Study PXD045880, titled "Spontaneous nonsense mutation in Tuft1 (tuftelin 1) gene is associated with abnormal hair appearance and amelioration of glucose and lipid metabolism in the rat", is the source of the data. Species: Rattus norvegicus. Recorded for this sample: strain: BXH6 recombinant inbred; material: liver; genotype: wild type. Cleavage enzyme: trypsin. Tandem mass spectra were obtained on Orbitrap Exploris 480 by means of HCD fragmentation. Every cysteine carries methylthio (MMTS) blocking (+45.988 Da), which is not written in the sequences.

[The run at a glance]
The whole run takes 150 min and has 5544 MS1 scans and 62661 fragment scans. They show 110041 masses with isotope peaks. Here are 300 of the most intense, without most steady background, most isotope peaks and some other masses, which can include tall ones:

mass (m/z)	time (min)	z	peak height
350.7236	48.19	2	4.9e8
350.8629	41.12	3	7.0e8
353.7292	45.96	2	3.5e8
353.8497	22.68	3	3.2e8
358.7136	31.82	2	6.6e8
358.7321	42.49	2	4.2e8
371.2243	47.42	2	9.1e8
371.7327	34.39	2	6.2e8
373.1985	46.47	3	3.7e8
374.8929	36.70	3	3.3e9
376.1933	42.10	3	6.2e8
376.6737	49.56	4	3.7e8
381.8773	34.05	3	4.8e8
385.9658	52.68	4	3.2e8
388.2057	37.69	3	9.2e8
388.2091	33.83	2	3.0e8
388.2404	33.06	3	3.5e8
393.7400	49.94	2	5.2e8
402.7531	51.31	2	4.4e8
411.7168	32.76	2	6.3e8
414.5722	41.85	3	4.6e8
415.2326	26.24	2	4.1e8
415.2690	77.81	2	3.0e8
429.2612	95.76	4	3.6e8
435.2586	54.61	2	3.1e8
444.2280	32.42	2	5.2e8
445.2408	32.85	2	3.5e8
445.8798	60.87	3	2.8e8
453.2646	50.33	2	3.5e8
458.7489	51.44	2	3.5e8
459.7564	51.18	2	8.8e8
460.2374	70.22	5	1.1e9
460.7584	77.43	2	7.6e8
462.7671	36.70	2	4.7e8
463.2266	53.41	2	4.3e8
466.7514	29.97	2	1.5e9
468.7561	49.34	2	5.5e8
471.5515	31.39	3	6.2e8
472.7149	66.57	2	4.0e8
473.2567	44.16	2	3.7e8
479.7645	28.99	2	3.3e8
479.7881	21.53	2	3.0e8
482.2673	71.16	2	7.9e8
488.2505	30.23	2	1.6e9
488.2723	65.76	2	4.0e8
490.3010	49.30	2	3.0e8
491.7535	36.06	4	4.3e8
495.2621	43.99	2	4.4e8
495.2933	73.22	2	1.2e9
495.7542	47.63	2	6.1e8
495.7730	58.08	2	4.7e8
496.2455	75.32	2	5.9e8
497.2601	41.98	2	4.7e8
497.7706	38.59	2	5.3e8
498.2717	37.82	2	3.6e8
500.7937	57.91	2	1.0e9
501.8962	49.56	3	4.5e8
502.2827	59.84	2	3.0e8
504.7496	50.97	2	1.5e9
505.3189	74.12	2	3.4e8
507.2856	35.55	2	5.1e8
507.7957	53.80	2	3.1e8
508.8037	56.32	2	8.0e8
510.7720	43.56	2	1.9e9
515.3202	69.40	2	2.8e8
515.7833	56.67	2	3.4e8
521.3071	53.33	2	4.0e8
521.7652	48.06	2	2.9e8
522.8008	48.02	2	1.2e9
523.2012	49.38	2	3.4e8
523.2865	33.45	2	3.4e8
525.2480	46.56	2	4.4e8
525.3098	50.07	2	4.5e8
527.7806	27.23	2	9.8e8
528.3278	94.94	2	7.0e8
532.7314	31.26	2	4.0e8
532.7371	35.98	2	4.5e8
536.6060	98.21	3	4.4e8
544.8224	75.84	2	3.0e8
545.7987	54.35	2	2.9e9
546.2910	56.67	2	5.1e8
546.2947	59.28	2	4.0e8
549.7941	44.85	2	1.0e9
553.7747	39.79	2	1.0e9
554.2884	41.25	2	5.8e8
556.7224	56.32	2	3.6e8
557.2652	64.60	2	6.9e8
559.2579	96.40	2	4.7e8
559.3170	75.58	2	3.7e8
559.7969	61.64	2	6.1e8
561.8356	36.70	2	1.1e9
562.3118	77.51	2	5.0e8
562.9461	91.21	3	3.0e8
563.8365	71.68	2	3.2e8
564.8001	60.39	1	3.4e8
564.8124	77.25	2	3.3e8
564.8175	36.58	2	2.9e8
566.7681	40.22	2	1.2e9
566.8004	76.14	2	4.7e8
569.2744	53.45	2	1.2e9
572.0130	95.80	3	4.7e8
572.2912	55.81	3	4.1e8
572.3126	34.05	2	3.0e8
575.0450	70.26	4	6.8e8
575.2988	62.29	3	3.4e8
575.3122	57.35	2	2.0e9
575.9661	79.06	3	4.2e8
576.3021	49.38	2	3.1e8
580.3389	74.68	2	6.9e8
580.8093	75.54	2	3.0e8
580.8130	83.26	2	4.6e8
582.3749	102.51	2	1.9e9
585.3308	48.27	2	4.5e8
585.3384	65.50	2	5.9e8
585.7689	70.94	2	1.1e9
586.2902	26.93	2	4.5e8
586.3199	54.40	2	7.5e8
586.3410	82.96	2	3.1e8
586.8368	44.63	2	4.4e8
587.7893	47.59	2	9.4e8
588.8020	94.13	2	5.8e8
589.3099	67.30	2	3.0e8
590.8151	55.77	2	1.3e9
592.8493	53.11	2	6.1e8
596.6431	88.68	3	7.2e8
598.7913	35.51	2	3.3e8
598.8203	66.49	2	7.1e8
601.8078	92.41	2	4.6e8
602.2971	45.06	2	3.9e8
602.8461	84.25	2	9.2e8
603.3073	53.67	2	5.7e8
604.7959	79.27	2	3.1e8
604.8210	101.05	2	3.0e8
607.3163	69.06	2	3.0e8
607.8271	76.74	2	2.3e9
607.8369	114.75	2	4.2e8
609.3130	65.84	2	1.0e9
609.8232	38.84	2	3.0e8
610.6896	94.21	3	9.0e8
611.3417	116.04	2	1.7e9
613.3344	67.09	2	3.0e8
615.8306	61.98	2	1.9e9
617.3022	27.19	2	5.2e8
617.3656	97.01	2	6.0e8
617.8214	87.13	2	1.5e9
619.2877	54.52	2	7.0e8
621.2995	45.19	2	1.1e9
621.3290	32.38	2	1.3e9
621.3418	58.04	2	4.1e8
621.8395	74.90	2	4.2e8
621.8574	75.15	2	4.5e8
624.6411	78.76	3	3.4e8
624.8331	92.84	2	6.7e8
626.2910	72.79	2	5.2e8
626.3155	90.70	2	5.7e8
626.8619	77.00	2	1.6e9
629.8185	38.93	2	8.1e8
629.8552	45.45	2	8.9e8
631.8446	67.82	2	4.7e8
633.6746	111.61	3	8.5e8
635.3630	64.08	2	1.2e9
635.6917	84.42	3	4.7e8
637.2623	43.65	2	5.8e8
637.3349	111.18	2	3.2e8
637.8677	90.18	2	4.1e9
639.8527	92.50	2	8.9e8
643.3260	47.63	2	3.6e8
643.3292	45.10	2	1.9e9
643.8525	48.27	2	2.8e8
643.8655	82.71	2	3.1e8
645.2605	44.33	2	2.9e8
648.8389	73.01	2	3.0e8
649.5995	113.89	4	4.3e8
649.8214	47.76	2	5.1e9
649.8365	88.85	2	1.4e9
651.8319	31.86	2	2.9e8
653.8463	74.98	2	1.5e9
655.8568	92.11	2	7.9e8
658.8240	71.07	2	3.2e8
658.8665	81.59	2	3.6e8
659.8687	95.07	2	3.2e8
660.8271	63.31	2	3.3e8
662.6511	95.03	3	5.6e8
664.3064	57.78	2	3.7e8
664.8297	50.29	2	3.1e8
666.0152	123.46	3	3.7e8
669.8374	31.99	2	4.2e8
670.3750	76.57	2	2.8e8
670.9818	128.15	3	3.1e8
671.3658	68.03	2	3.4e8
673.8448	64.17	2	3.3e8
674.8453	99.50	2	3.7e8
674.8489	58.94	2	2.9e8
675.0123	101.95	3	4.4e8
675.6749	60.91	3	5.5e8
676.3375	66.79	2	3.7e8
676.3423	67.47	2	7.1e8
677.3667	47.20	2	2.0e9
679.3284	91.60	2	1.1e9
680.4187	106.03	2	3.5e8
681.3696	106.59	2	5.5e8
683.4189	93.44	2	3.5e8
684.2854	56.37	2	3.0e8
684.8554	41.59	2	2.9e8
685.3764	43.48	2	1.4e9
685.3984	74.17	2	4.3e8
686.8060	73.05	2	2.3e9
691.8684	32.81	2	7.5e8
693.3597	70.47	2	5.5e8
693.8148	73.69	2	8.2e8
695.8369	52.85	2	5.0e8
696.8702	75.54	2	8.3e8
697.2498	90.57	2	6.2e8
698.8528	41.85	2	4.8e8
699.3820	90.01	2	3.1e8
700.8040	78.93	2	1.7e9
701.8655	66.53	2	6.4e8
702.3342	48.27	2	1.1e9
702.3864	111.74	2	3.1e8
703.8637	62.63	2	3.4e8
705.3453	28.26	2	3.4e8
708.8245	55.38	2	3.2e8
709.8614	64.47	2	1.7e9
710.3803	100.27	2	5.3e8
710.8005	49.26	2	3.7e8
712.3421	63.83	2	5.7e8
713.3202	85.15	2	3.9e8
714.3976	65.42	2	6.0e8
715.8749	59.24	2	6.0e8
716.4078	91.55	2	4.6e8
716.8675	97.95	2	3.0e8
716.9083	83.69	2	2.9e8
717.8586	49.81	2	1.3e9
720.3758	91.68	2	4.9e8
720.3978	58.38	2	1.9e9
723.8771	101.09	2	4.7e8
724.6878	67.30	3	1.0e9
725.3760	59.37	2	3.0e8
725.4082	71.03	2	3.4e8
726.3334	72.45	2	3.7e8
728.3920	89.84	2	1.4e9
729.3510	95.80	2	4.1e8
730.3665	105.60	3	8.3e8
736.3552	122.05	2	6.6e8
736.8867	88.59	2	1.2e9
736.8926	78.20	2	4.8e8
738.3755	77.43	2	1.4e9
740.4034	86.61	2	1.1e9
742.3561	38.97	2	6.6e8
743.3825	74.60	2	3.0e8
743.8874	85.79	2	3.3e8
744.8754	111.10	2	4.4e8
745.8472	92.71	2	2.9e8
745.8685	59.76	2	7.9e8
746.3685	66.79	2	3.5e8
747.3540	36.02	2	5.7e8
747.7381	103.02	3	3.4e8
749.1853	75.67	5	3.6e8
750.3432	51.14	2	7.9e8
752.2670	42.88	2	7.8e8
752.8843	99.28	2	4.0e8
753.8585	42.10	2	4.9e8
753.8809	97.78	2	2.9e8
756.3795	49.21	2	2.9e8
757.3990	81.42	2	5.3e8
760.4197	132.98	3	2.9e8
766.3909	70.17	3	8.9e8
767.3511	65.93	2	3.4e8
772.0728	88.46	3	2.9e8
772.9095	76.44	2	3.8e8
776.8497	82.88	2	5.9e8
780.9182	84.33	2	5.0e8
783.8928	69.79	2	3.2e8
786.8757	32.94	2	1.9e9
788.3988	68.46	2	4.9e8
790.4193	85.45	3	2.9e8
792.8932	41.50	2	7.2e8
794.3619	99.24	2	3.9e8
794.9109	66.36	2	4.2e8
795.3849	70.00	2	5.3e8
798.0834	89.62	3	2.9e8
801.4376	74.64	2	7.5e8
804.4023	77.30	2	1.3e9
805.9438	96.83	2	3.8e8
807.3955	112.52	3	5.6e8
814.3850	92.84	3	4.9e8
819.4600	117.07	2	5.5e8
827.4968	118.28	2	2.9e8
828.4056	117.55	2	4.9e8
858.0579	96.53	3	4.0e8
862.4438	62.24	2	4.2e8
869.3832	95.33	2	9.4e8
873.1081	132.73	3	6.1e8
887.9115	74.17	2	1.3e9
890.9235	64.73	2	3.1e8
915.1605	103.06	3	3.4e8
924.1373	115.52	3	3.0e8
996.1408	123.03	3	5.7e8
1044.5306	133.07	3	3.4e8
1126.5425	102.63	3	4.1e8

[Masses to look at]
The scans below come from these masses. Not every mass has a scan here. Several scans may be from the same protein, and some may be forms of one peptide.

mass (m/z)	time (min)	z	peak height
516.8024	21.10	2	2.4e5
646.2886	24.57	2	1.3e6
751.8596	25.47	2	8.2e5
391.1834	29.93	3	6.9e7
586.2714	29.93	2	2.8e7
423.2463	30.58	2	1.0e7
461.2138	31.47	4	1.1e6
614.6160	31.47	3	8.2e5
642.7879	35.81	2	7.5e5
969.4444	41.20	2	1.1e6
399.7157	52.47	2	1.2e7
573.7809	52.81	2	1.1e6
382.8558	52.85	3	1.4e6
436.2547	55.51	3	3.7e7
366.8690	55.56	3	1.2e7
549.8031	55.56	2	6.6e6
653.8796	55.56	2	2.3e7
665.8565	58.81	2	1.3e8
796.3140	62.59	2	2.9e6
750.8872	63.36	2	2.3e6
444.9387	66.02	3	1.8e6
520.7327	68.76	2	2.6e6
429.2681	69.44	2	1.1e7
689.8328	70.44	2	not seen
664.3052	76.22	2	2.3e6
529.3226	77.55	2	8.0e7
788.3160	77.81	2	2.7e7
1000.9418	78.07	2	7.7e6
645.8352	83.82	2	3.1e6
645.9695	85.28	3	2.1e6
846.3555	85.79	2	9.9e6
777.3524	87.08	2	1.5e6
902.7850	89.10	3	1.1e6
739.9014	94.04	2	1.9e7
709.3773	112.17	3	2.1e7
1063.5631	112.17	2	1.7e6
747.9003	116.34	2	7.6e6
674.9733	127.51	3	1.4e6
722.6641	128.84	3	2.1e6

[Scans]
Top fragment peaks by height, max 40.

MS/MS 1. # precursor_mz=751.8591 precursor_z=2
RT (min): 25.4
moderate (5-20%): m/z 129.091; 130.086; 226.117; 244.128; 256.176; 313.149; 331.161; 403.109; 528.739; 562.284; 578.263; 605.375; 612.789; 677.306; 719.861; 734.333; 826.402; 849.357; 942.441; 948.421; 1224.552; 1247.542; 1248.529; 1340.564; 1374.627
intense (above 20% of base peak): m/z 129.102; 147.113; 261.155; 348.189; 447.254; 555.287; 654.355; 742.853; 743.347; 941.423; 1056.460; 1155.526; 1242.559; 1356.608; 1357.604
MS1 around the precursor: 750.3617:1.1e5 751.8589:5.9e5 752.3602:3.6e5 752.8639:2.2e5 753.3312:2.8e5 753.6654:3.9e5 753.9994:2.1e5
Identified fragments: [(147.113, "y1"), (261.155, "y2"), (348.189, "y3"), (447.254, "y4"), (562.284, "y5"), (677.306, "y6"), (849.357, "y8"), (948.421, "y9"), (1247.542, "y12"), (256.176, "b2"), (555.287, "b5"), (654.355, "b6"), (826.402, "b8"), (941.423, "b9"), (1056.460, "b10"), (528.739, "b10²⁺"), (1155.526, "b11"), (578.263, "b11²⁺"), (1242.559, "b12"), (1356.608, "b13"), (129.102, "y1-H2O"), (130.086, "y1-NH3"), (244.128, "y2-NH3"), (331.161, "y3-NH3"), (1224.552, "b12-H2O"), (742.853, "parent-H2O²⁺"), (743.347, "parent-NH3²⁺"), (403.109, "int. GDDD"), (1357.604, "b13 iso1")]
Candidate sequences:
* RVPSDVGDDDVSNK: 99%

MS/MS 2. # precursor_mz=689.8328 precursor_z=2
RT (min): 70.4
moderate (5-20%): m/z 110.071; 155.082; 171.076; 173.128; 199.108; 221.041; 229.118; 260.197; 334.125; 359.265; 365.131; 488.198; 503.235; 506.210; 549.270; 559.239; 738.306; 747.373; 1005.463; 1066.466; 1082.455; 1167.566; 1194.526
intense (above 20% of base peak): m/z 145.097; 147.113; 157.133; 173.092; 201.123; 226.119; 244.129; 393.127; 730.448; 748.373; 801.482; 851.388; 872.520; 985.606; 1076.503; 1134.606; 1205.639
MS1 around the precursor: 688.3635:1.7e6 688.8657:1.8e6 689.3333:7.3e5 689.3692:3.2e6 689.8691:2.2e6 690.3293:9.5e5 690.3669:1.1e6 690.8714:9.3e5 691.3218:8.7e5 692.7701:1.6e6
Identified fragments: [(1066.466, "y9"), (1194.526, "y10"), (157.133, "a2")]
Candidate sequences:
* AIQDDCQVITAR: 60%

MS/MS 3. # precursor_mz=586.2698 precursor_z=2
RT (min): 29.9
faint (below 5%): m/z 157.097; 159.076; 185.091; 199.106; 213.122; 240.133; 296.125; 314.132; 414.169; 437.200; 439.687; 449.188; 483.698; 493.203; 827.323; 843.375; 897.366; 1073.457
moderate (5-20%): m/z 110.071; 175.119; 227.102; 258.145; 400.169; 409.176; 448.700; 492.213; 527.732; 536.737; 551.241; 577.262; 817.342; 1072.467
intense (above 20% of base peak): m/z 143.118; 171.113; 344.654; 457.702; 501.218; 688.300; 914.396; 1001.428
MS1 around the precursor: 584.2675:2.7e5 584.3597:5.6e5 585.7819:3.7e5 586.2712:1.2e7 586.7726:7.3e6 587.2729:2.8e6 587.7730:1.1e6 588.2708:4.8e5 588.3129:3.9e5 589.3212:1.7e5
Identified fragments: [(175.119, "y1"), (437.200, "y3"), (551.241, "y4"), (688.300, "y5"), (344.654, "y5²⁺"), (817.342, "y6"), (409.176, "y6²⁺"), (914.396, "y7"), (457.702, "y7²⁺"), (1001.428, "y8"), (501.218, "y8²⁺"), (1072.467, "y9"), (536.737, "y9²⁺"), (171.113, "b2"), (258.145, "b3"), (400.169, "y6-H2O²⁺"), (897.366, "y7-NH3"), (448.700, "y7-H2O²⁺"), (449.188, "y7-NH3²⁺"), (492.213, "y8-H2O²⁺"), (527.732, "y9-H2O²⁺"), (240.133, "b3-H2O"), (143.118, "a2"), (577.262, "parent-H2O²⁺"), (157.097, "int. SP-CO"), (159.076, "int. AS"), (185.091, "int. SP"), (199.106, "int. PE-CO"), (227.102, "int. PE"), (296.125, "int. SPE-H2O"), (314.132, "int. SPE"), (110.071, "immonium H")]
Candidate sequences:
* VASPEHNCLR: 99%

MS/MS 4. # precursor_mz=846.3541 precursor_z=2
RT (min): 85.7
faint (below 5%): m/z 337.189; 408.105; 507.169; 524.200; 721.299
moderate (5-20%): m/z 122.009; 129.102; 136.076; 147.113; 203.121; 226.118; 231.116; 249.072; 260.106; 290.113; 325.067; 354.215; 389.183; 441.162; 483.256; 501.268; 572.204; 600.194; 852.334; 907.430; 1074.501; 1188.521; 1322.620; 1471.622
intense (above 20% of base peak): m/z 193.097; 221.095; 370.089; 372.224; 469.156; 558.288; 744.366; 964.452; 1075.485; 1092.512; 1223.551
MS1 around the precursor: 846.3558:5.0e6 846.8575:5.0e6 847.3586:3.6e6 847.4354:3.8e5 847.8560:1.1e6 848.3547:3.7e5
Identified fragments: [(147.113, "y1"), (372.224, "y3"), (501.268, "y4"), (558.288, "y5"), (744.366, "y6"), (907.430, "y7"), (964.452, "y8"), (1092.512, "y9"), (1223.551, "y10"), (1322.620, "y11"), (1471.622, "y12"), (221.095, "b2"), (370.089, "b3"), (469.156, "b4"), (600.194, "b5"), (129.102, "y1-H2O"), (354.215, "y3-H2O"), (483.256, "y4-H2O"), (1074.501, "y9-H2O"), (1075.485, "y9-NH3"), (193.097, "a2"), (441.162, "a4"), (572.204, "a5"), (203.121, "int. VM-CO"), (226.118, "int. PQ"), (231.116, "int. VM"), (249.072, "int. CV"), (260.106, "int. MQ"), (136.076, "immonium Y")]
Candidate sequences:
* GYCVMQGYWGEPQK: 99%

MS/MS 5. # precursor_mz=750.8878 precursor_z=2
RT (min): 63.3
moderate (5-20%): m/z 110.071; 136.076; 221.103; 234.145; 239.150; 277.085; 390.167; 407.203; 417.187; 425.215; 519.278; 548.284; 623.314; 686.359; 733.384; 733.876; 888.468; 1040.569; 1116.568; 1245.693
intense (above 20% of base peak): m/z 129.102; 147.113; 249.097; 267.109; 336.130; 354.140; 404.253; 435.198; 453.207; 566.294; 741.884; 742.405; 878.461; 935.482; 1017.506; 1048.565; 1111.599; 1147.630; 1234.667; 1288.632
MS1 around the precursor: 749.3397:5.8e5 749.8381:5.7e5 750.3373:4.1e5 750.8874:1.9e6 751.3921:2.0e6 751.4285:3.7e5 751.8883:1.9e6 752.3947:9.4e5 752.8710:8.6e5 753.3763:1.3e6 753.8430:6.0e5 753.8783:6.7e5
Identified fragments: [(147.113, "y1"), (234.145, "y2"), (404.253, "y4"), (519.278, "y5"), (878.461, "y8"), (935.482, "y9"), (1048.565, "y10"), (1147.630, "y11"), (1234.667, "y12"), (267.109, "b2"), (354.140, "b3"), (453.207, "b4"), (566.294, "b5"), (623.314, "b6"), (129.102, "y1-H2O"), (249.097, "b2-H2O"), (336.130, "b3-H2O"), (435.198, "b4-H2O"), (548.284, "b5-H2O"), (425.215, "a4"), (741.884, "parent-H2O²⁺"), (110.071, "immonium H"), (136.076, "immonium Y")]
Candidate sequences:
* EHSVLGPYVDGLSK: 99%

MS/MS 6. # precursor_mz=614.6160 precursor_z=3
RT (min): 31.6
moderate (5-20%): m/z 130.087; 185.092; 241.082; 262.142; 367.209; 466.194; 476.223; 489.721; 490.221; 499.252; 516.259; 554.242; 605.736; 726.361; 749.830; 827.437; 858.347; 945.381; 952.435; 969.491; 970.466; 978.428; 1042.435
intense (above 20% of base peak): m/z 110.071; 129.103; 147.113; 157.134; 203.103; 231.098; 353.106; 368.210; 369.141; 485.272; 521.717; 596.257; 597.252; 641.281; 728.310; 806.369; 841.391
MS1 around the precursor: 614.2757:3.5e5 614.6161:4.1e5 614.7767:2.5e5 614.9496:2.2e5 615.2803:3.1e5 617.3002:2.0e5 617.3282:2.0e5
Identified fragments: [(147.113, "y1"), (726.361, "y6"), (749.830, "y13²⁺"), (806.369, "y14²⁺"), (231.098, "b2"), (129.103, "y1-H2O"), (130.087, "y1-NH3"), (203.103, "a2"), (110.071, "immonium H")]
Candidate sequences:
* TEITHVGTCQDVNHNK: 90%

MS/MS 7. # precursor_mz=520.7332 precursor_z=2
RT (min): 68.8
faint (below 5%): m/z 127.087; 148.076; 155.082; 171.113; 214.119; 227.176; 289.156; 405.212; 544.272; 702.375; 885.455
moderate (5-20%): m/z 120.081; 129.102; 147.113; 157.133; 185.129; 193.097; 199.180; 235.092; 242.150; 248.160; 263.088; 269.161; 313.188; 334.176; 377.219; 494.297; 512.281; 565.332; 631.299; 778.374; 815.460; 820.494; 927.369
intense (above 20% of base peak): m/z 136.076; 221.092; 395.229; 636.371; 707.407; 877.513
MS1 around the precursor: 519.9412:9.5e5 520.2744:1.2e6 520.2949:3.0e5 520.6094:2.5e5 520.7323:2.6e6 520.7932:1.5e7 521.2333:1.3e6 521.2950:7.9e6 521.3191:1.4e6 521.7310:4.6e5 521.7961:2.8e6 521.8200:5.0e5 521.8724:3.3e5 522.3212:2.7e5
Identified fragments: [(269.161, "y2"), (544.272, "y5"), (631.299, "y6"), (778.374, "y7"), (927.369, "y8"), (263.088, "b2"), (235.092, "a2"), (120.081, "immonium F")]
Candidate sequences:
* LCFSTSSHL: 90%

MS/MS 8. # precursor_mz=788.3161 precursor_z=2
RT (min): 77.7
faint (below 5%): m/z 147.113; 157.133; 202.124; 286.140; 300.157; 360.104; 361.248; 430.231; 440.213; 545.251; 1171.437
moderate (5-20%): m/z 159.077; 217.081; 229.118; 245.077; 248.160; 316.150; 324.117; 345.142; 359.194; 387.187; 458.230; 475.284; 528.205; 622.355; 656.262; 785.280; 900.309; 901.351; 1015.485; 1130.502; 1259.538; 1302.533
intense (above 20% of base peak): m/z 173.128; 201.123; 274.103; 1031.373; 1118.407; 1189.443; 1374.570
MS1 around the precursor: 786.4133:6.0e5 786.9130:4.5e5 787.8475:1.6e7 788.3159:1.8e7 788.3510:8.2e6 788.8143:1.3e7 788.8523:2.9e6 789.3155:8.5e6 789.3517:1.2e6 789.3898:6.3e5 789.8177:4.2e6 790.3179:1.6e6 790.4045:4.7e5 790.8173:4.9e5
Identified fragments: [(324.117, "y2"), (528.205, "y4"), (656.262, "y5"), (1031.373, "y8"), (1118.407, "y9"), (1189.443, "y10"), (1302.533, "y11"), (159.077, "b2"), (274.103, "b3"), (387.187, "b4"), (458.230, "b5"), (545.251, "b6"), (1171.437, "y10-H2O"), (440.213, "b5-H2O"), (359.194, "a4"), (430.231, "a5"), (217.081, "int. DE-CO"), (229.118, "int. DI"), (245.077, "int. DE"), (286.140, "int. GDI"), (300.157, "int. DIA")]
Candidate sequences:
* TGDIASMDEQGFCR: 99%
Likely interfering peptide: SIDEDDDYFNLTK [z=2] - y1 147.113, b2 201.123, y2 248.160, b3 316.150, y3 361.248, y4 475.284, y5 622.355, y9 1130.502, y10 1259.538, y11 1374.570

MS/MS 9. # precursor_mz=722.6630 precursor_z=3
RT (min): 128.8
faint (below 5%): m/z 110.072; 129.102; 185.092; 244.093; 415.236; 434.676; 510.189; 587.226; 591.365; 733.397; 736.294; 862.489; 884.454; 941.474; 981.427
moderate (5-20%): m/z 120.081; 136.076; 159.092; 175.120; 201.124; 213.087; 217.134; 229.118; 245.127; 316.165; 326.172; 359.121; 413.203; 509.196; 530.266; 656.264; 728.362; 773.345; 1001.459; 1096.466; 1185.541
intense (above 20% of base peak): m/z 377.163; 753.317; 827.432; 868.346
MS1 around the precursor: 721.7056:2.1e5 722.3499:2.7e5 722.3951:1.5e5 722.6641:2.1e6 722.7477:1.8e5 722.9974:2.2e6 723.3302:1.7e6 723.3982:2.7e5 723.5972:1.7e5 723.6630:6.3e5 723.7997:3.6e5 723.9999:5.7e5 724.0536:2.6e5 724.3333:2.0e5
Identified fragments: [(175.120, "y1"), (509.196, "y4"), (656.264, "y5"), (753.317, "y6"), (377.163, "y6²⁺"), (868.346, "y7"), (434.676, "y7²⁺"), (981.427, "y8"), (1096.466, "y9"), (213.087, "b2"), (326.172, "b3"), (413.203, "b4"), (728.362, "b7"), (827.432, "b8"), (884.454, "b9"), (941.474, "b10"), (1185.541, "b12"), (736.294, "y6-NH3"), (185.092, "a2"), (201.124, "int. LS"), (217.134, "int. PF-CO"), (229.118, "int. DL"), (244.093, "int. GGE"), (245.127, "int. PF"), (316.165, "int. PFA"), (359.121, "int. GGED"), (415.236, "int. PFAV"), (120.081, "immonium F")]
Candidate sequences:
* DPLSPFAVGGEDLDPFGCQR: 99%

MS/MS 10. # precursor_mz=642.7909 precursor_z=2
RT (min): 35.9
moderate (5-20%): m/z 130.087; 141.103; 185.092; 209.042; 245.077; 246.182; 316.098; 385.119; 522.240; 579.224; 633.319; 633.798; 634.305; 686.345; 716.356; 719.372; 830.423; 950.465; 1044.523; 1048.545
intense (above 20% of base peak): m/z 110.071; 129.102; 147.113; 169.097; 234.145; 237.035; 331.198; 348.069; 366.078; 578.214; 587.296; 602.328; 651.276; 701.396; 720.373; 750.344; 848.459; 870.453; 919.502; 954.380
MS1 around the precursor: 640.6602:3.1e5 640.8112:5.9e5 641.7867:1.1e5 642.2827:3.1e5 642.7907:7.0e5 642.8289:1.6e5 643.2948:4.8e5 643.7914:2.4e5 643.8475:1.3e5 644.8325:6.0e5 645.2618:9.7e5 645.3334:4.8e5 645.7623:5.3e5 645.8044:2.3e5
Identified fragments: [(147.113, "y1"), (234.145, "y2"), (331.198, "y3"), (602.328, "y5"), (701.396, "y6"), (848.459, "y7"), (919.502, "y8"), (1048.545, "y9"), (237.035, "b2"), (366.078, "b3"), (954.380, "b8"), (129.102, "y1-H2O"), (130.087, "y1-NH3"), (348.069, "b3-H2O"), (209.042, "a2"), (185.092, "int. PS")]
Candidate sequences:
* CSEAFVRDPSK: 99%

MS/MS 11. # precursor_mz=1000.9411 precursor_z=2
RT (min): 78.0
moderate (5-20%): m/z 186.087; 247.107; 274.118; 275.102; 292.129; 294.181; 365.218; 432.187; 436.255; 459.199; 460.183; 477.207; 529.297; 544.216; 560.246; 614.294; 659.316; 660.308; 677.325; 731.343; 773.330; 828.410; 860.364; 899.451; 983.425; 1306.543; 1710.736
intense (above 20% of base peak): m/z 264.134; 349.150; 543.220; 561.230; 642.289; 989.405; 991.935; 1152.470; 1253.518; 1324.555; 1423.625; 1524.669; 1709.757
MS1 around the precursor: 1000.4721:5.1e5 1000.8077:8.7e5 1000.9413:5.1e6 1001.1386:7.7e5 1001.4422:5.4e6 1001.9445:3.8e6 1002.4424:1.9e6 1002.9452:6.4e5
Identified fragments: [(294.181, "y2"), (365.218, "y3"), (436.255, "y4"), (773.330, "y7"), (860.364, "y8"), (989.405, "y9"), (1152.470, "y10"), (1253.518, "y11"), (1324.555, "y12"), (1423.625, "y13"), (1524.669, "y14"), (1709.757, "y16"), (292.129, "b2"), (349.150, "b3"), (477.207, "b4"), (677.325, "b6"), (1306.543, "y12-H2O"), (274.118, "b2-H2O"), (275.102, "b2-NH3"), (459.199, "b4-H2O"), (460.183, "b4-NH3"), (560.246, "b5-H2O"), (561.230, "b5-NH3"), (659.316, "b6-H2O"), (264.134, "a2"), (991.935, "parent-H2O²⁺"), (186.087, "int. GQ")]
Candidate sequences:
* QYGQTVATYESCSTAAFK: 99%

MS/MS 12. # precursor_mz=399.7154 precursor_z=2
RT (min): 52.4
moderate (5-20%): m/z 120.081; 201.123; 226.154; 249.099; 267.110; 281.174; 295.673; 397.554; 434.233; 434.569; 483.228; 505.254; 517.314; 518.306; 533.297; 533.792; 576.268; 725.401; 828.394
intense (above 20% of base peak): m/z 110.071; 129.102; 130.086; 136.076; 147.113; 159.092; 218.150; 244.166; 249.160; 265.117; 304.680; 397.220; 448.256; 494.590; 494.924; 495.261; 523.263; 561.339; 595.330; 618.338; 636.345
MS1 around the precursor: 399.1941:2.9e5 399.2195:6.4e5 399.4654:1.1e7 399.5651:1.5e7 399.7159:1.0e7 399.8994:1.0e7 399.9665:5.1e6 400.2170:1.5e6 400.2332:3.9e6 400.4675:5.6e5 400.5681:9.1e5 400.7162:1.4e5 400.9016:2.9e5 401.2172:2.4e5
Identified fragments: [(147.113, "y1"), (218.150, "y2"), (129.102, "y1-H2O"), (130.086, "y1-NH3"), (201.123, "y2-NH3"), (136.076, "immonium Y")]
Candidate sequences:
* KAYSMAK: 30%

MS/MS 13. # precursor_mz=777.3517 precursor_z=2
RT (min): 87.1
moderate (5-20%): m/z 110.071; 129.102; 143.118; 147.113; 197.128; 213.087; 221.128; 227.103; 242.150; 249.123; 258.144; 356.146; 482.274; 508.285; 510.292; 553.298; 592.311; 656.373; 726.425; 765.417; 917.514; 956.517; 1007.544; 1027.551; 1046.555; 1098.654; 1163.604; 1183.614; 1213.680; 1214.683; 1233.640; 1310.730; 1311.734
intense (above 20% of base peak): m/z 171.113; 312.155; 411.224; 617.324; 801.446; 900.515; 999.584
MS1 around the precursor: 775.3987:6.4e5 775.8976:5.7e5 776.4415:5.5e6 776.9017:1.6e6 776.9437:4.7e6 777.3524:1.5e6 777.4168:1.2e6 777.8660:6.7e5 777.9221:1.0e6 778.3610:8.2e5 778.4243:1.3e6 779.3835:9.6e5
Identified fragments: [(147.113, "y1"), (129.102, "y1-H2O"), (197.128, "b2-H2O")]
Candidate sequences:
* LTEEETVCLDLDK: 60%
* DNCFATEGPNLVAR isolated at M+1: 15%
Likely interfering peptide: VAAPDVVVPTLDTVR [z=2] - b2 171.113, b3 242.150, b6 553.298, y7 801.446, y8 900.515, y9 999.584, y10 1098.654, y11 1213.680, y12 1310.730

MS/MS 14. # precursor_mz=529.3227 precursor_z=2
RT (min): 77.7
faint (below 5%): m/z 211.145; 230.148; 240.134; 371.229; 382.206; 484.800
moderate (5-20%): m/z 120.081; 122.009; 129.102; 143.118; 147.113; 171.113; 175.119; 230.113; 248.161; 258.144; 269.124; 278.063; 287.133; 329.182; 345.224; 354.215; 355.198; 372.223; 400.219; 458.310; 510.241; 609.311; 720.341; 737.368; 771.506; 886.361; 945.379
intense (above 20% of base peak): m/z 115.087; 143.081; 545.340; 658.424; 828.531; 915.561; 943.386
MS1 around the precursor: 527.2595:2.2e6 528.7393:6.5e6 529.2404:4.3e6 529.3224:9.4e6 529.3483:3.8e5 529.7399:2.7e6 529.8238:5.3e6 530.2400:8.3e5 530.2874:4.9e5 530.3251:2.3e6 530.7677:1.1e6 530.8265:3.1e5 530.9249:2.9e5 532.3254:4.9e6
Identified fragments: [(175.119, "y1"), (345.224, "y3"), (458.310, "y4"), (545.340, "y5"), (658.424, "y6"), (771.506, "y7"), (828.531, "y8"), (915.561, "y9"), (143.081, "b2"), (230.113, "b3"), (287.133, "b4"), (400.219, "b5"), (484.800, "y10-H2O²⁺"), (269.124, "b4-H2O"), (382.206, "b5-H2O"), (115.087, "a2"), (372.223, "a5"), (143.118, "int. GL-CO"), (171.113, "int. GL"), (240.134, "int. SGL-H2O"), (258.144, "int. SGL"), (329.182, "int. ASGL"), (371.229, "int. SGLL")]
Candidate sequences:
* AASGLLSIGLR: 99%

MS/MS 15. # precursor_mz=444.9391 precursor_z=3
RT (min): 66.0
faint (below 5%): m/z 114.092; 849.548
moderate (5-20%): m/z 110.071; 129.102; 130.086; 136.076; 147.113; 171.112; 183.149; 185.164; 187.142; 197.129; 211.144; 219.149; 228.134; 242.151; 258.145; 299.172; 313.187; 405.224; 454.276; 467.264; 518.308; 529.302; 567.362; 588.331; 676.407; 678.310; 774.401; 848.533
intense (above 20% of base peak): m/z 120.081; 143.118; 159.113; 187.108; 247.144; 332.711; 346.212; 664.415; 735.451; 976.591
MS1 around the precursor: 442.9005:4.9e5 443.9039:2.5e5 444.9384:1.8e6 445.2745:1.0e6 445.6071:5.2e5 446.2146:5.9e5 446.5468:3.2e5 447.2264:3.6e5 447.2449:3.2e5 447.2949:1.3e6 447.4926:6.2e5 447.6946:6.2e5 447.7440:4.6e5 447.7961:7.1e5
Identified fragments: [(147.113, "y1"), (454.276, "y4"), (567.362, "y5"), (664.415, "y6"), (332.711, "y6²⁺"), (735.451, "y7"), (848.533, "y8"), (976.591, "y10"), (187.108, "b2"), (258.145, "b3"), (129.102, "y1-H2O"), (130.086, "y1-NH3"), (467.264, "b6-H2O"), (159.113, "a2"), (143.118, "int. VA-CO"), (171.112, "int. VA"), (183.149, "int. PL-CO"), (211.144, "int. PL"), (228.134, "int. AVG"), (242.151, "int. GAL"), (299.172, "int. AVGA"), (313.187, "int. GALA"), (405.224, "int. PLGH"), (518.308, "int. PLGHL"), (110.071, "immonium H")]
Candidate sequences:
* SVAVGALAPLGHLK: 99%

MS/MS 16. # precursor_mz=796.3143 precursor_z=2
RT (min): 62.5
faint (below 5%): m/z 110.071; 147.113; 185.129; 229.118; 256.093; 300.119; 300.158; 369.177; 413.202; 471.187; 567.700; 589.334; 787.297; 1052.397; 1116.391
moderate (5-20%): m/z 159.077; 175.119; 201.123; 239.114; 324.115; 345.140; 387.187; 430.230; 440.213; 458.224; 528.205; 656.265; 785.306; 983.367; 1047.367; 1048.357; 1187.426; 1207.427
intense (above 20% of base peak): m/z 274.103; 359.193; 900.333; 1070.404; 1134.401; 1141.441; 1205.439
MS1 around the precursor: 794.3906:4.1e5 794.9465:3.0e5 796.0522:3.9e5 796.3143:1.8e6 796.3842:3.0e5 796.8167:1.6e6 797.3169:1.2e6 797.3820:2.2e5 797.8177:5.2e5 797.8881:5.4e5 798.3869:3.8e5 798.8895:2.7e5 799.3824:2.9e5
Relative to scan 8, the neutral mass is about 16.00 Da heavier. Recurring here: that scan's b2, b3, b4, b5, y2, y4 and y5. Shifted by that mass: scan 8's y8 to 1047.367, y9 to 1134.401, y10 to 1205.439.
Identified fragments: [(175.119, "y1"), (324.115, "y2"), (471.187, "y3"), (528.205, "y4"), (656.265, "y5"), (785.306, "y6"), (900.333, "y7"), (1047.367, "y8"), (1134.401, "y9"), (567.700, "y9²⁺"), (1205.439, "y10"), (159.077, "b2"), (274.103, "b3"), (387.187, "b4"), (458.224, "b5"), (983.367, "y8-CH4SO"), (1070.404, "y9-CH4SO"), (1116.391, "y9-H2O"), (1141.441, "y10-CH4SO"), (1187.426, "y10-H2O"), (256.093, "b3-H2O"), (369.177, "b4-H2O"), (440.213, "b5-H2O"), (359.193, "a4"), (430.230, "a5"), (185.129, "int. IA"), (201.123, "int. DI-CO"), (229.118, "int. DI"), (300.158, "int. DIA")]
Candidate sequences:
* TGDIASM(ox)DEQGFCR: 99%

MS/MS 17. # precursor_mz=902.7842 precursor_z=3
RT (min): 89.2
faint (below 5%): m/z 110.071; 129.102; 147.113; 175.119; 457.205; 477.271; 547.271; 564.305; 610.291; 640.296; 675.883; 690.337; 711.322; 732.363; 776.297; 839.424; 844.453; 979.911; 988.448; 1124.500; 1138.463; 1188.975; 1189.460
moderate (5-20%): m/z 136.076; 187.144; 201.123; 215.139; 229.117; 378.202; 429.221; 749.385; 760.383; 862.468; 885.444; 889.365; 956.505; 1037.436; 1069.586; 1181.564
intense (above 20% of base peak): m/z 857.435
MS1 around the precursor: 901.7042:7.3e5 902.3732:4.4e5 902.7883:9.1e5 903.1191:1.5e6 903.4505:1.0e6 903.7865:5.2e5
Identified fragments: [(147.113, "y1"), (547.271, "y5"), (760.383, "y8"), (857.435, "y9"), (429.221, "y9²⁺"), (956.505, "y10"), (1069.586, "y11"), (215.139, "b2"), (378.202, "b3"), (477.271, "b4"), (564.305, "b5"), (749.385, "b7"), (862.468, "b8"), (129.102, "y1-H2O"), (201.123, "y2-NH3"), (839.424, "y9-H2O"), (732.363, "b7-NH3"), (844.453, "b8-H2O"), (187.144, "a2"), (457.205, "int. PSSGQ"), (136.076, "immonium Y")]
Candidate sequences:
* TIYVSGQIGM(ox)DPSSGQLVPGGVAEEAK: 99%

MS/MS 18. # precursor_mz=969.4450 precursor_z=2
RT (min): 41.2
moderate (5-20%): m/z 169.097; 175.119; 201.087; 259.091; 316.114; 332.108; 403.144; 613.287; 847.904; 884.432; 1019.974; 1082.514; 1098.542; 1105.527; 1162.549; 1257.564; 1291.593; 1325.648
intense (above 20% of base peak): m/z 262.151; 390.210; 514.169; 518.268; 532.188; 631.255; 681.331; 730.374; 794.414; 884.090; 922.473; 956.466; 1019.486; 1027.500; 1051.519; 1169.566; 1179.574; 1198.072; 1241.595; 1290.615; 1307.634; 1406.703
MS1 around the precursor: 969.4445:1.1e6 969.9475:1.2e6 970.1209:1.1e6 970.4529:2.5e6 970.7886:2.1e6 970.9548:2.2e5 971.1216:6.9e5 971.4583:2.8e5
Identified fragments: [(175.119, "y1"), (262.151, "y2"), (390.210, "y3"), (518.268, "y4"), (681.331, "y5"), (794.414, "y6"), (922.473, "y7"), (1051.519, "y8"), (1179.574, "y9"), (1307.634, "y10"), (1406.703, "y11"), (201.087, "b2"), (316.114, "b3"), (403.144, "b4"), (532.188, "b5"), (631.255, "b6"), (1257.564, "b11"), (1162.549, "y9-NH3"), (1290.615, "y10-NH3"), (332.108, "int. EDS")]
Candidate sequences:
* AEDSEVQQEQIYQQSR: 99%

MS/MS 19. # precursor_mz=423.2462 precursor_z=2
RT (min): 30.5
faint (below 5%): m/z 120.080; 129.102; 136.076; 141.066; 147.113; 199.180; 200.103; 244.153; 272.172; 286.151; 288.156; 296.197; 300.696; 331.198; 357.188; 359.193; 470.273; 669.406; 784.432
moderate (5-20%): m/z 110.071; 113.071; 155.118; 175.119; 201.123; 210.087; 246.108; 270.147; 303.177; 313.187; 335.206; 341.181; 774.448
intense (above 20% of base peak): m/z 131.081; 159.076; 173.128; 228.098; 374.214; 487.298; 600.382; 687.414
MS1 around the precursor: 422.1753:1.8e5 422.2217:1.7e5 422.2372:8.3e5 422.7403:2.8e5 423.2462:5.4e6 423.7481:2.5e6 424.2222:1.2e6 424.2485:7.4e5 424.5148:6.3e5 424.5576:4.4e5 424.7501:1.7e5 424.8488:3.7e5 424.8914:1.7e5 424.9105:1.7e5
Identified fragments: [(175.119, "y1"), (303.177, "y2"), (374.214, "y3"), (487.298, "y4"), (244.153, "y4²⁺"), (600.382, "y5"), (300.696, "y5²⁺"), (687.414, "y6"), (774.448, "y7"), (159.076, "b2"), (246.108, "b3"), (359.193, "b4"), (286.151, "y2-NH3"), (357.188, "y3-NH3"), (470.273, "y4-NH3"), (669.406, "y6-H2O"), (335.206, "y6-H2O²⁺"), (141.066, "b2-H2O"), (228.098, "b3-H2O"), (341.181, "b4-H2O"), (131.081, "a2"), (331.198, "a4"), (173.128, "int. SL-CO"), (200.103, "int. AQ"), (201.123, "int. SL"), (270.147, "int. SSL-H2O"), (288.156, "int. SSL"), (313.187, "int. LAQ")]
Candidate sequences:
* ASSLLAQR: 99%

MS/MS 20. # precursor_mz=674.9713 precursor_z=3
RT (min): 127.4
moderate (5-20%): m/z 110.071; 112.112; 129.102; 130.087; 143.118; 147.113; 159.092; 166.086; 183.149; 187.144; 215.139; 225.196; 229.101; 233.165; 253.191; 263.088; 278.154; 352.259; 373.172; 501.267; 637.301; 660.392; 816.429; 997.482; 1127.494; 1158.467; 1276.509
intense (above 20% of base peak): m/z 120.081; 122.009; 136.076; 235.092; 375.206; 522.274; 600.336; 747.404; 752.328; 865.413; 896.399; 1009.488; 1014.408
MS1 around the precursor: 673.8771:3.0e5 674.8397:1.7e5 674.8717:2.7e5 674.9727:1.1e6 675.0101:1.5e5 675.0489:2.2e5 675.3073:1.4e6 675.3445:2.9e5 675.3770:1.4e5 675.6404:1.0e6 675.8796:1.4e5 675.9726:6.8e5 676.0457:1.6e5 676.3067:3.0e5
Identified fragments: [(147.113, "y1"), (278.154, "y2"), (375.206, "y3"), (522.274, "y4"), (637.301, "y5"), (752.328, "y6"), (865.413, "y7"), (1014.408, "y8"), (1127.494, "y9"), (501.267, "b5"), (600.336, "b6"), (747.404, "b7"), (896.399, "b8"), (1009.488, "b9"), (129.102, "y1-H2O"), (130.087, "y1-NH3"), (229.101, "int. PM"), (235.092, "int. CL-CO"), (263.088, "int. CL"), (373.172, "int. VDSA"), (120.081, "immonium F")]
Candidate sequences:
* KVDSAVFCLCLDDFPMK: 99%

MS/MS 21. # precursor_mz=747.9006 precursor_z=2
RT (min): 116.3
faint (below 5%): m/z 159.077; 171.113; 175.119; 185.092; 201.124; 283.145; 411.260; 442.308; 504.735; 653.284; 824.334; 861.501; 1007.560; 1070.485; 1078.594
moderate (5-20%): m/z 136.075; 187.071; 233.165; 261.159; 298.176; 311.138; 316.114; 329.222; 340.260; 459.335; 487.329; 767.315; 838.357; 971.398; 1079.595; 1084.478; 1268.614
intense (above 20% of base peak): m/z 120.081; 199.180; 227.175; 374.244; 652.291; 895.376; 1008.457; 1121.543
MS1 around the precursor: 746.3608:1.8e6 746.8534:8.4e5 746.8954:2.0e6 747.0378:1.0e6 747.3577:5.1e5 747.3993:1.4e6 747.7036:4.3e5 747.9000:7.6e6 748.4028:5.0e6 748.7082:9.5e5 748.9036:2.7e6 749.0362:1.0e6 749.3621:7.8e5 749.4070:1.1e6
Identified fragments: [(175.119, "y1"), (652.291, "y6"), (767.315, "y7"), (838.357, "y8"), (895.376, "y9"), (1008.457, "y10"), (504.735, "y10²⁺"), (1121.543, "y11"), (1268.614, "y12"), (227.175, "b2"), (374.244, "b3"), (487.329, "b4"), (199.180, "a2"), (459.335, "a4"), (159.077, "int. AD-CO"), (171.113, "int. LG"), (187.071, "int. AD"), (233.165, "int. LF-CO"), (261.159, "int. LF"), (120.081, "immonium F")]
Candidate sequences:
* LLFLLGADGGCITR: 99%

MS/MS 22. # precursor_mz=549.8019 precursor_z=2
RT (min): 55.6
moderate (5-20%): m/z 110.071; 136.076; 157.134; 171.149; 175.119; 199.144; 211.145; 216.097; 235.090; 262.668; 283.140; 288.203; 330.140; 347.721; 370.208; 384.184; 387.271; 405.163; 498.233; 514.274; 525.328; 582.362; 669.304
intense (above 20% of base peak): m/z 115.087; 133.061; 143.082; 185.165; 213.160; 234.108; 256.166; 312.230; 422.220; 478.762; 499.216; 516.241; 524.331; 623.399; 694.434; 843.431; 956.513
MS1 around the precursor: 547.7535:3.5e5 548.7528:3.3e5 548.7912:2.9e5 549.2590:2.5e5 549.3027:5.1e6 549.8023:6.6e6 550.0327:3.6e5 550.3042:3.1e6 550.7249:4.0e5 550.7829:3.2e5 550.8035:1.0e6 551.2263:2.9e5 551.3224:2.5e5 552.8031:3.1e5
Identified fragments: [(175.119, "y1"), (288.203, "y2"), (387.271, "y3"), (524.331, "y4"), (623.399, "y5"), (694.434, "y6"), (347.721, "y6²⁺"), (843.431, "y7"), (422.220, "y7²⁺"), (956.513, "y8"), (478.762, "y8²⁺"), (143.082, "b2"), (256.166, "b3"), (405.163, "b4"), (115.087, "a2"), (185.165, "int. VI-CO"), (213.160, "int. VI"), (110.071, "immonium H")]
Candidate sequences:
* AALCAVHVIR: 99%

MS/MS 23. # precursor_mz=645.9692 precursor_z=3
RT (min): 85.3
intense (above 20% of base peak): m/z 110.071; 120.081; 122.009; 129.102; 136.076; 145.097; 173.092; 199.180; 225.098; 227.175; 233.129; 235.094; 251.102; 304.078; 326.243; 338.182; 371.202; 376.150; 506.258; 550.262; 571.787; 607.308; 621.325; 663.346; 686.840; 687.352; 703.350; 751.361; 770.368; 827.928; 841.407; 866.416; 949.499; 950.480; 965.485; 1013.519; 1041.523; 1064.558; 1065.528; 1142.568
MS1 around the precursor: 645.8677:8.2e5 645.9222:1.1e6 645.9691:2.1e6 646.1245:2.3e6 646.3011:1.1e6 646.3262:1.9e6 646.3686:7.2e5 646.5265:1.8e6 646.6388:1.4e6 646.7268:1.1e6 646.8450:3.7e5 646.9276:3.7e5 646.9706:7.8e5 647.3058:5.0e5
Identified fragments: [(506.258, "y4"), (607.308, "y5"), (770.368, "y6"), (841.407, "y7"), (1041.523, "y9"), (1142.568, "y10"), (571.787, "y10²⁺"), (621.325, "y11²⁺"), (686.840, "y12²⁺"), (751.361, "y13²⁺"), (173.092, "b2"), (304.078, "b3-H2O"), (145.097, "a2"), (110.071, "immonium H"), (136.076, "immonium Y")]
Candidate sequences:
* ATCIEMVTSLAYTHHGR: 99%

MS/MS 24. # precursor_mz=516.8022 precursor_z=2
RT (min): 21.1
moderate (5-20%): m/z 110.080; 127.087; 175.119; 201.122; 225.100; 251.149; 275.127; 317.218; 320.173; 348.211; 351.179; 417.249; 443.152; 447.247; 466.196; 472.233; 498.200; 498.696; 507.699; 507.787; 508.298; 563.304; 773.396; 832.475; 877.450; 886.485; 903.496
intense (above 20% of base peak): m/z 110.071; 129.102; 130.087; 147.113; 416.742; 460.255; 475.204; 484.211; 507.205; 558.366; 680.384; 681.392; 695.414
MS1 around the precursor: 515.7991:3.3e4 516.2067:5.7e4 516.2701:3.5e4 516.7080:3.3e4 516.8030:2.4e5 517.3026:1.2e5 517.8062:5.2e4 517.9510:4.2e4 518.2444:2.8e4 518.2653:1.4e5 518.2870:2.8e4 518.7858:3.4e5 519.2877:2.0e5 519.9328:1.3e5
Identified fragments: [(147.113, "y1"), (317.218, "y3"), (558.366, "y5"), (695.414, "y6"), (348.211, "y6²⁺"), (832.475, "y7"), (416.742, "y7²⁺"), (460.255, "y8²⁺"), (201.122, "b2"), (773.396, "b7"), (886.485, "b8"), (129.102, "y1-H2O"), (130.087, "y1-NH3"), (320.173, "b3-H2O"), (507.787, "parent-H2O²⁺"), (251.149, "int. HL"), (110.071, "immonium H")]
Candidate sequences:
* LSHHLQGLK: 95%

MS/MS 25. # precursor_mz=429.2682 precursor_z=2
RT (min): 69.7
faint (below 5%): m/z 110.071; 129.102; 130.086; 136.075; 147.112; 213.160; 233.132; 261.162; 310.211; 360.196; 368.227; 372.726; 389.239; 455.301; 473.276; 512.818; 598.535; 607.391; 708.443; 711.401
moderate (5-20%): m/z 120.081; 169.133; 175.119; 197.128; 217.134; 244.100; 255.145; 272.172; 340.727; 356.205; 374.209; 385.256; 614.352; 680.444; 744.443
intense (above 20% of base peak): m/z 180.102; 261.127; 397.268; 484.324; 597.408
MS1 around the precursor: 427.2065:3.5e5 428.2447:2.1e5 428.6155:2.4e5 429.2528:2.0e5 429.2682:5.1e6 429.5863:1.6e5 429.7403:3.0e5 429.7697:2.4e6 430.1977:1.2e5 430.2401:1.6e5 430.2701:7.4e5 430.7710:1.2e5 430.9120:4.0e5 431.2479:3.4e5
Identified fragments: [(175.119, "y1"), (272.172, "y2"), (385.256, "y3"), (484.324, "y4"), (597.408, "y5"), (744.443, "y6"), (372.726, "y6²⁺"), (261.127, "b2"), (374.209, "b3"), (473.276, "b4"), (255.145, "y2-NH3"), (368.227, "y3-NH3"), (680.444, "y6-CH4SO"), (340.727, "y6-CH4SO²⁺"), (197.128, "b2-CH4SO"), (310.211, "b3-CH4SO"), (233.132, "a2"), (397.268, "parent-CH4SO²⁺"), (213.160, "int. LV"), (360.196, "int. M(ox)LV")]
Candidate sequences:
* LM(ox)LVLPR: 99%

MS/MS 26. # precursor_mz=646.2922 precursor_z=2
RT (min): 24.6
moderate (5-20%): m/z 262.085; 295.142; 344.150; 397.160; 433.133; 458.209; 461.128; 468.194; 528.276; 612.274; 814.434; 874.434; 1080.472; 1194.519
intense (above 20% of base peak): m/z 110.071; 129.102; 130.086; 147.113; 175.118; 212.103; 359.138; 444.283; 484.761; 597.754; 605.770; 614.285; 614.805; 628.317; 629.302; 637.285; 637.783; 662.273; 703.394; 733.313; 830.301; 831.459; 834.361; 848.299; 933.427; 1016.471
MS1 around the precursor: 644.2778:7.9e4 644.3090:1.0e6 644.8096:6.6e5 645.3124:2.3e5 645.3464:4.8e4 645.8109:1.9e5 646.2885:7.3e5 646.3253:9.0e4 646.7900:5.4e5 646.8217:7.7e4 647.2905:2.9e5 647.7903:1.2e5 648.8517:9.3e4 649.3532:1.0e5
Identified fragments: [(147.113, "y1"), (444.283, "y4"), (703.394, "y7"), (831.459, "y8"), (484.761, "y9²⁺"), (528.276, "y10²⁺"), (461.128, "b4"), (848.299, "b8"), (129.102, "y1-H2O"), (130.086, "y1-NH3"), (814.434, "y8-NH3"), (830.301, "b8-H2O"), (433.133, "a4"), (637.285, "parent-H2O²⁺"), (637.783, "parent-NH3²⁺"), (110.071, "immonium H")]
Candidate sequences:
* SCSHQTSAPSLK: 99%

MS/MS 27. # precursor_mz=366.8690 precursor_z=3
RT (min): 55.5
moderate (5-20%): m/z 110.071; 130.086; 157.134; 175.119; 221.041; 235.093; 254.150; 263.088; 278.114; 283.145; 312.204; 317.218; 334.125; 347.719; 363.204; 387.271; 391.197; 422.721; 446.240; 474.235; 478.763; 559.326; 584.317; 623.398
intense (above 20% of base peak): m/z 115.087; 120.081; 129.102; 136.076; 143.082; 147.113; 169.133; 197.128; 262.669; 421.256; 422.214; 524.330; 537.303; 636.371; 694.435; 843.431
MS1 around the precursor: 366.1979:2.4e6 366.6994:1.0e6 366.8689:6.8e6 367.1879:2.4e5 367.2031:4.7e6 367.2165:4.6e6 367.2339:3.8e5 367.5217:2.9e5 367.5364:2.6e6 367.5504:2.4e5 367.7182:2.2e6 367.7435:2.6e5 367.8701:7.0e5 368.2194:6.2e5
The same neutral mass as scan 22, in a different charge state and at about the same time. Recurring here: scan 22's y1, y3, y4, y5, y6, y6²⁺, y7 and y8²⁺.
Identified fragments: [(175.119, "y1"), (387.271, "y3"), (524.330, "y4"), (262.669, "y4²⁺"), (623.398, "y5"), (312.204, "y5²⁺"), (694.435, "y6"), (347.719, "y6²⁺"), (843.431, "y7"), (478.763, "y8²⁺"), (143.082, "b2"), (115.087, "a2"), (334.125, "int. ALC"), (110.071, "immonium H")]
Candidate sequences:
* AALCAVHVIR: 99%

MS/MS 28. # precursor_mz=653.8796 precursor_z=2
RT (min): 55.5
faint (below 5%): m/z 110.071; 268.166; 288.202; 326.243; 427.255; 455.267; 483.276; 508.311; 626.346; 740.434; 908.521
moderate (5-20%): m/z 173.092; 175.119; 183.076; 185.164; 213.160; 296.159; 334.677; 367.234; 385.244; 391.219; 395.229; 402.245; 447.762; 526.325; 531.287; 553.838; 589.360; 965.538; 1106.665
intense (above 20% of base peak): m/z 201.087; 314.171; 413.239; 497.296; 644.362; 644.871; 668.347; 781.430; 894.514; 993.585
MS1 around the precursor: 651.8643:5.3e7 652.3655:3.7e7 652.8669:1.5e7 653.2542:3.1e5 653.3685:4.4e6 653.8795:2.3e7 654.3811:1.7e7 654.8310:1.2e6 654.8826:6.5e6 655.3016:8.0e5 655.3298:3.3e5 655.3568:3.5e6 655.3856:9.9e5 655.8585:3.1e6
Identified fragments: [(175.119, "y1"), (288.202, "y2"), (402.245, "y3"), (531.287, "y4"), (668.347, "y5"), (334.677, "y5²⁺"), (781.430, "y6"), (391.219, "y6²⁺"), (894.514, "y7"), (447.762, "y7²⁺"), (993.585, "y8"), (497.296, "y8²⁺"), (1106.665, "y9"), (553.838, "y9²⁺"), (589.360, "y10²⁺"), (201.087, "b2"), (314.171, "b3"), (413.239, "b4"), (526.325, "b5"), (183.076, "b2-H2O"), (296.159, "b3-H2O"), (395.229, "b4-H2O"), (508.311, "b5-H2O"), (173.092, "a2"), (385.244, "a4"), (644.871, "parent-H2O²⁺"), (185.164, "int. LV-CO"), (213.160, "int. LV"), (326.243, "int. LVI"), (110.071, "immonium H")]
Candidate sequences:
* EALVIIHENIR: 99%

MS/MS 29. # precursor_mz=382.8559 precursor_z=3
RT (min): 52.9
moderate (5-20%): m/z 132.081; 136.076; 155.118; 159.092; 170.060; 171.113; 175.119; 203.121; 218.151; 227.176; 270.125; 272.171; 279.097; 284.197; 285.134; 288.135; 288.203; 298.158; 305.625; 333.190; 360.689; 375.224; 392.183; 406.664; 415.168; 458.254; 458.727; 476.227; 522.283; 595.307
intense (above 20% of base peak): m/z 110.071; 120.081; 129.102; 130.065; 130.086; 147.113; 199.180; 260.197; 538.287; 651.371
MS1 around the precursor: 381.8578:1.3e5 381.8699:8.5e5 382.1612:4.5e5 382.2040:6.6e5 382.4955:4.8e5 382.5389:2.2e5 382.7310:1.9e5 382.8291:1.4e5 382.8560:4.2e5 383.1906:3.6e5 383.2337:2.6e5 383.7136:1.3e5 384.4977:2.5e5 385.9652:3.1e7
Identified fragments: [(175.119, "y1"), (272.171, "y2"), (458.254, "y3"), (595.307, "y4"), (298.158, "y4²⁺"), (458.727, "y7²⁺"), (203.121, "a2"), (110.071, "immonium H"), (120.081, "immonium F"), (159.092, "immonium W")]
Candidate sequences:
* VMSSFHWPR: 99%

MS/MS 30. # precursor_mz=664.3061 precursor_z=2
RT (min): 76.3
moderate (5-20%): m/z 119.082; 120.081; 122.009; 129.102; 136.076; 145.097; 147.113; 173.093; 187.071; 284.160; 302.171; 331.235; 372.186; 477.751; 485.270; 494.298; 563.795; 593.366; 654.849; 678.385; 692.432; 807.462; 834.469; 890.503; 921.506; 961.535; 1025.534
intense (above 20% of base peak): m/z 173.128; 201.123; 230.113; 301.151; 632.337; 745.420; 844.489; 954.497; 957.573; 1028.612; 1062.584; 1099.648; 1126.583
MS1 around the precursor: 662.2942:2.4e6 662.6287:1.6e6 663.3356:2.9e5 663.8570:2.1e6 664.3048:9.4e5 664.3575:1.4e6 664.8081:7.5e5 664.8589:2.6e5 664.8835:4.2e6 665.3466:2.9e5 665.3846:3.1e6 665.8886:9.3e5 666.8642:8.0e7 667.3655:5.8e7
Identified fragments: [(147.113, "y1"), (678.385, "y6"), (834.469, "y8"), (921.506, "y9"), (187.071, "b2"), (129.102, "y1-H2O"), (120.081, "immonium F")]
Candidate sequences:
* ADCASGVFLAAEK: 90%
Likely interfering peptide: TVTAM(ox)DVVYALK [z=2] - b2 201.123, b3 302.171, y3 331.235, y4 494.298, y5 593.366, y6 692.432, y7 807.462, y8 954.497, y9 1025.534, y10 1126.583

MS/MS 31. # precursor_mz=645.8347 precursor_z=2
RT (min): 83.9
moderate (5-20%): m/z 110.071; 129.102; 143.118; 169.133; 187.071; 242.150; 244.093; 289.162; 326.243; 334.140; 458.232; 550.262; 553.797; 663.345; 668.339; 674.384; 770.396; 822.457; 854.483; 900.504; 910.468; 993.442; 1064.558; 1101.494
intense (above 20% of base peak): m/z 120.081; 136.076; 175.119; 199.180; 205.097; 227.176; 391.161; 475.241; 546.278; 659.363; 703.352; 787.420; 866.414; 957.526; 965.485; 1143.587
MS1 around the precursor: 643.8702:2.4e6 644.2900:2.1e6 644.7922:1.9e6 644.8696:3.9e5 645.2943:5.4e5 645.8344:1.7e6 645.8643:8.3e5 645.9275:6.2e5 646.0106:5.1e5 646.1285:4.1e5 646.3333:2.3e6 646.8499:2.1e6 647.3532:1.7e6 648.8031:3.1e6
Identified fragments: [(175.119, "y1"), (289.162, "y2"), (475.241, "y3"), (546.278, "y4"), (659.363, "y5"), (787.420, "y6"), (900.504, "y7"), (957.526, "y8"), (1143.587, "y10"), (205.097, "b2"), (334.140, "b3"), (391.161, "b4"), (770.396, "y6-NH3"), (187.071, "int. GE"), (242.150, "int. IQ"), (244.093, "int. GEG"), (120.081, "immonium F")]
Candidate sequences:
* FGEGIQLAWNR: 99%

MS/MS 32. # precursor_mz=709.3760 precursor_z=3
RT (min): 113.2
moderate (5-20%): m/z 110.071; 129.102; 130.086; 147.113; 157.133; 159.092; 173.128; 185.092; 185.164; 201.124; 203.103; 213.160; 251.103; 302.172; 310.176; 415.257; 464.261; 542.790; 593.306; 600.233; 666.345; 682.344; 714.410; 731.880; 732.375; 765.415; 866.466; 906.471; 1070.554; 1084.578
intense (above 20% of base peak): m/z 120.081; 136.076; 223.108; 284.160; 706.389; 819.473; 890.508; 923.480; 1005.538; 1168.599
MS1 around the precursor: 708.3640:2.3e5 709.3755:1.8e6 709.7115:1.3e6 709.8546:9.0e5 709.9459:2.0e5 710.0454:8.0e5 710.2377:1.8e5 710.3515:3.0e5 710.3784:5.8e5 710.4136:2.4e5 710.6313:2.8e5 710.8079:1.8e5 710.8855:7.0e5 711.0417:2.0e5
Identified fragments: [(147.113, "y1"), (310.176, "y2"), (666.345, "y5"), (765.415, "y6"), (866.466, "y7"), (923.480, "y8"), (1070.554, "y9"), (203.103, "b2"), (302.172, "b3"), (415.257, "b4"), (714.410, "b7"), (129.102, "y1-H2O"), (130.086, "y1-NH3"), (185.092, "b2-H2O"), (284.160, "b3-H2O"), (173.128, "int. TV-CO"), (185.164, "int. VL-CO"), (201.124, "int. TV"), (213.160, "int. VL"), (120.081, "immonium F"), (136.076, "immonium Y")]
Candidate sequences:
* TTVLLADINDFGTVNEIYK: 99%

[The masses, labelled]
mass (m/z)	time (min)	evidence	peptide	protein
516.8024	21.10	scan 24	LSHHLQGLK	Vps51
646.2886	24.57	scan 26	SCSHQTSAPSLK	Rragc
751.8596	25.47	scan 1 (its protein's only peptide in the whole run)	RVPSDVGDDDVSNK	Sdc4 (rests on one peptide)
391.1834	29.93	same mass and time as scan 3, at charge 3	VASPEHNCLR	Acsm5
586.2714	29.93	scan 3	VASPEHNCLR	Acsm5
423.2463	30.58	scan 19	ASSLLAQR	Ei24
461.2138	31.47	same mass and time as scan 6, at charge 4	TEITHVGTCQDVNHNK	Dsp
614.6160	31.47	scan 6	TEITHVGTCQDVNHNK	Dsp
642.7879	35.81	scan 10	CSEAFVRDPSK	Cpt2
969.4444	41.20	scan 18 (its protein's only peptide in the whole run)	AEDSEVQQEQIYQQSR	UPF0449 protein C19orf25 homolog (Q6AY72) (rests on one peptide)
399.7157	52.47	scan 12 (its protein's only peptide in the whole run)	KAYSMAK (only a guess)	Pfn2, if the peptide is right (rests on one peptide)
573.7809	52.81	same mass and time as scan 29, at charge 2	VMSSFHWPR	Amy1
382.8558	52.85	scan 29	VMSSFHWPR	Amy1
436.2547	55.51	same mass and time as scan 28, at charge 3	EALVIIHENIR	Acsf2
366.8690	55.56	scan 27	AALCAVHVIR	Ap1g1
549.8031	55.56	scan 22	AALCAVHVIR	Ap1g1
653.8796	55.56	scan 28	EALVIIHENIR	Acsf2
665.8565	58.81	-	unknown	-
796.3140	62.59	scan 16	TGDIASM(ox)DEQGFCR	Acsf2
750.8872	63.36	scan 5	EHSVLGPYVDGLSK	Kif13b
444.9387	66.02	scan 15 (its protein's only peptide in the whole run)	SVAVGALAPLGHLK	Islr (rests on one peptide)
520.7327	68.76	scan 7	LCFSTSSHL	Hnrnpll
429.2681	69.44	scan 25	LM(ox)LVLPR	Acsm5
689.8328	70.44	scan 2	AIQDDCQVITAR (uncertain)	Vps51, if the peptide is right
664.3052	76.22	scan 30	ADCASGVFLAAEK	Ap1g1
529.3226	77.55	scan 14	AASGLLSIGLR	Acsf2
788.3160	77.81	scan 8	TGDIASMDEQGFCR	Acsf2
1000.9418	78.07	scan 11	QYGQTVATYESCSTAAFK	Cpt2
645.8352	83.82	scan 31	FGEGIQLAWNR	Dsp
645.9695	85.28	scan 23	ATCIEMVTSLAYTHHGR	Psmd5
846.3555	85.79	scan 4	GYCVMQGYWGEPQK	Acsf2
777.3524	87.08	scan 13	LTEEETVCLDLDK (uncertain)	Dsp, if the peptide is right
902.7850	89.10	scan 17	TIYVSGQIGM(ox)DPSSGQLVPGGVAEEAK	Rida
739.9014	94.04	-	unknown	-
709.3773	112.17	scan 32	TTVLLADINDFGTVNEIYK	Rida
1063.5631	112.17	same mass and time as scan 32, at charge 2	TTVLLADINDFGTVNEIYK	Rida
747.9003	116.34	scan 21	LLFLLGADGGCITR	Ndufs1
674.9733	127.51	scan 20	KVDSAVFCLCLDDFPMK	Cpt2
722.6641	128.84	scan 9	DPLSPFAVGGEDLDPFGCQR	Psmf1

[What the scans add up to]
- Scans 3 and 25: 2 peptides of Acyl-coenzyme A synthetase ACSM5, mitochondrial (Acsm5, Q6AYT9). These scans cover residues 117-123 and 208-217 of its 578 residues.
- Scans 4, 8, 14, 16 and 28: 4 peptides of Medium-chain acyl-CoA ligase ACSF2, mitochondrial (Acsf2, Q499N5). These scans cover residues 89-99, 112-122, 465-478 and 491-504 of its 615 residues.
- Scans 6 and 31: 2 peptides of Desmoplakin (Dsp, F1LMV6). These scans cover residues 104-114 and 645-660 of its 2877 residues. Scan 13 may belong here too.
- Scans 10, 11 and 20: 3 peptides of Carnitine O-palmitoyltransferase 2, mitochondrial (Cpt2, P18886). These scans cover residues 317-333, 478-495 and 512-522 of its 658 residues.
- Scans 17 and 32: 2 peptides of 2-iminobutanoate/2-iminopropanoate deaminase (Rida, P52759). These scans cover residues 30-56 and 79-97 of its 137 residues.
- Scans 22, 27 and 30: 2 peptides of AP-1 complex subunit gamma (Ap1g1, A0A8I5Y697). These scans cover residues 185-194 and 426-438 of its 850 residues.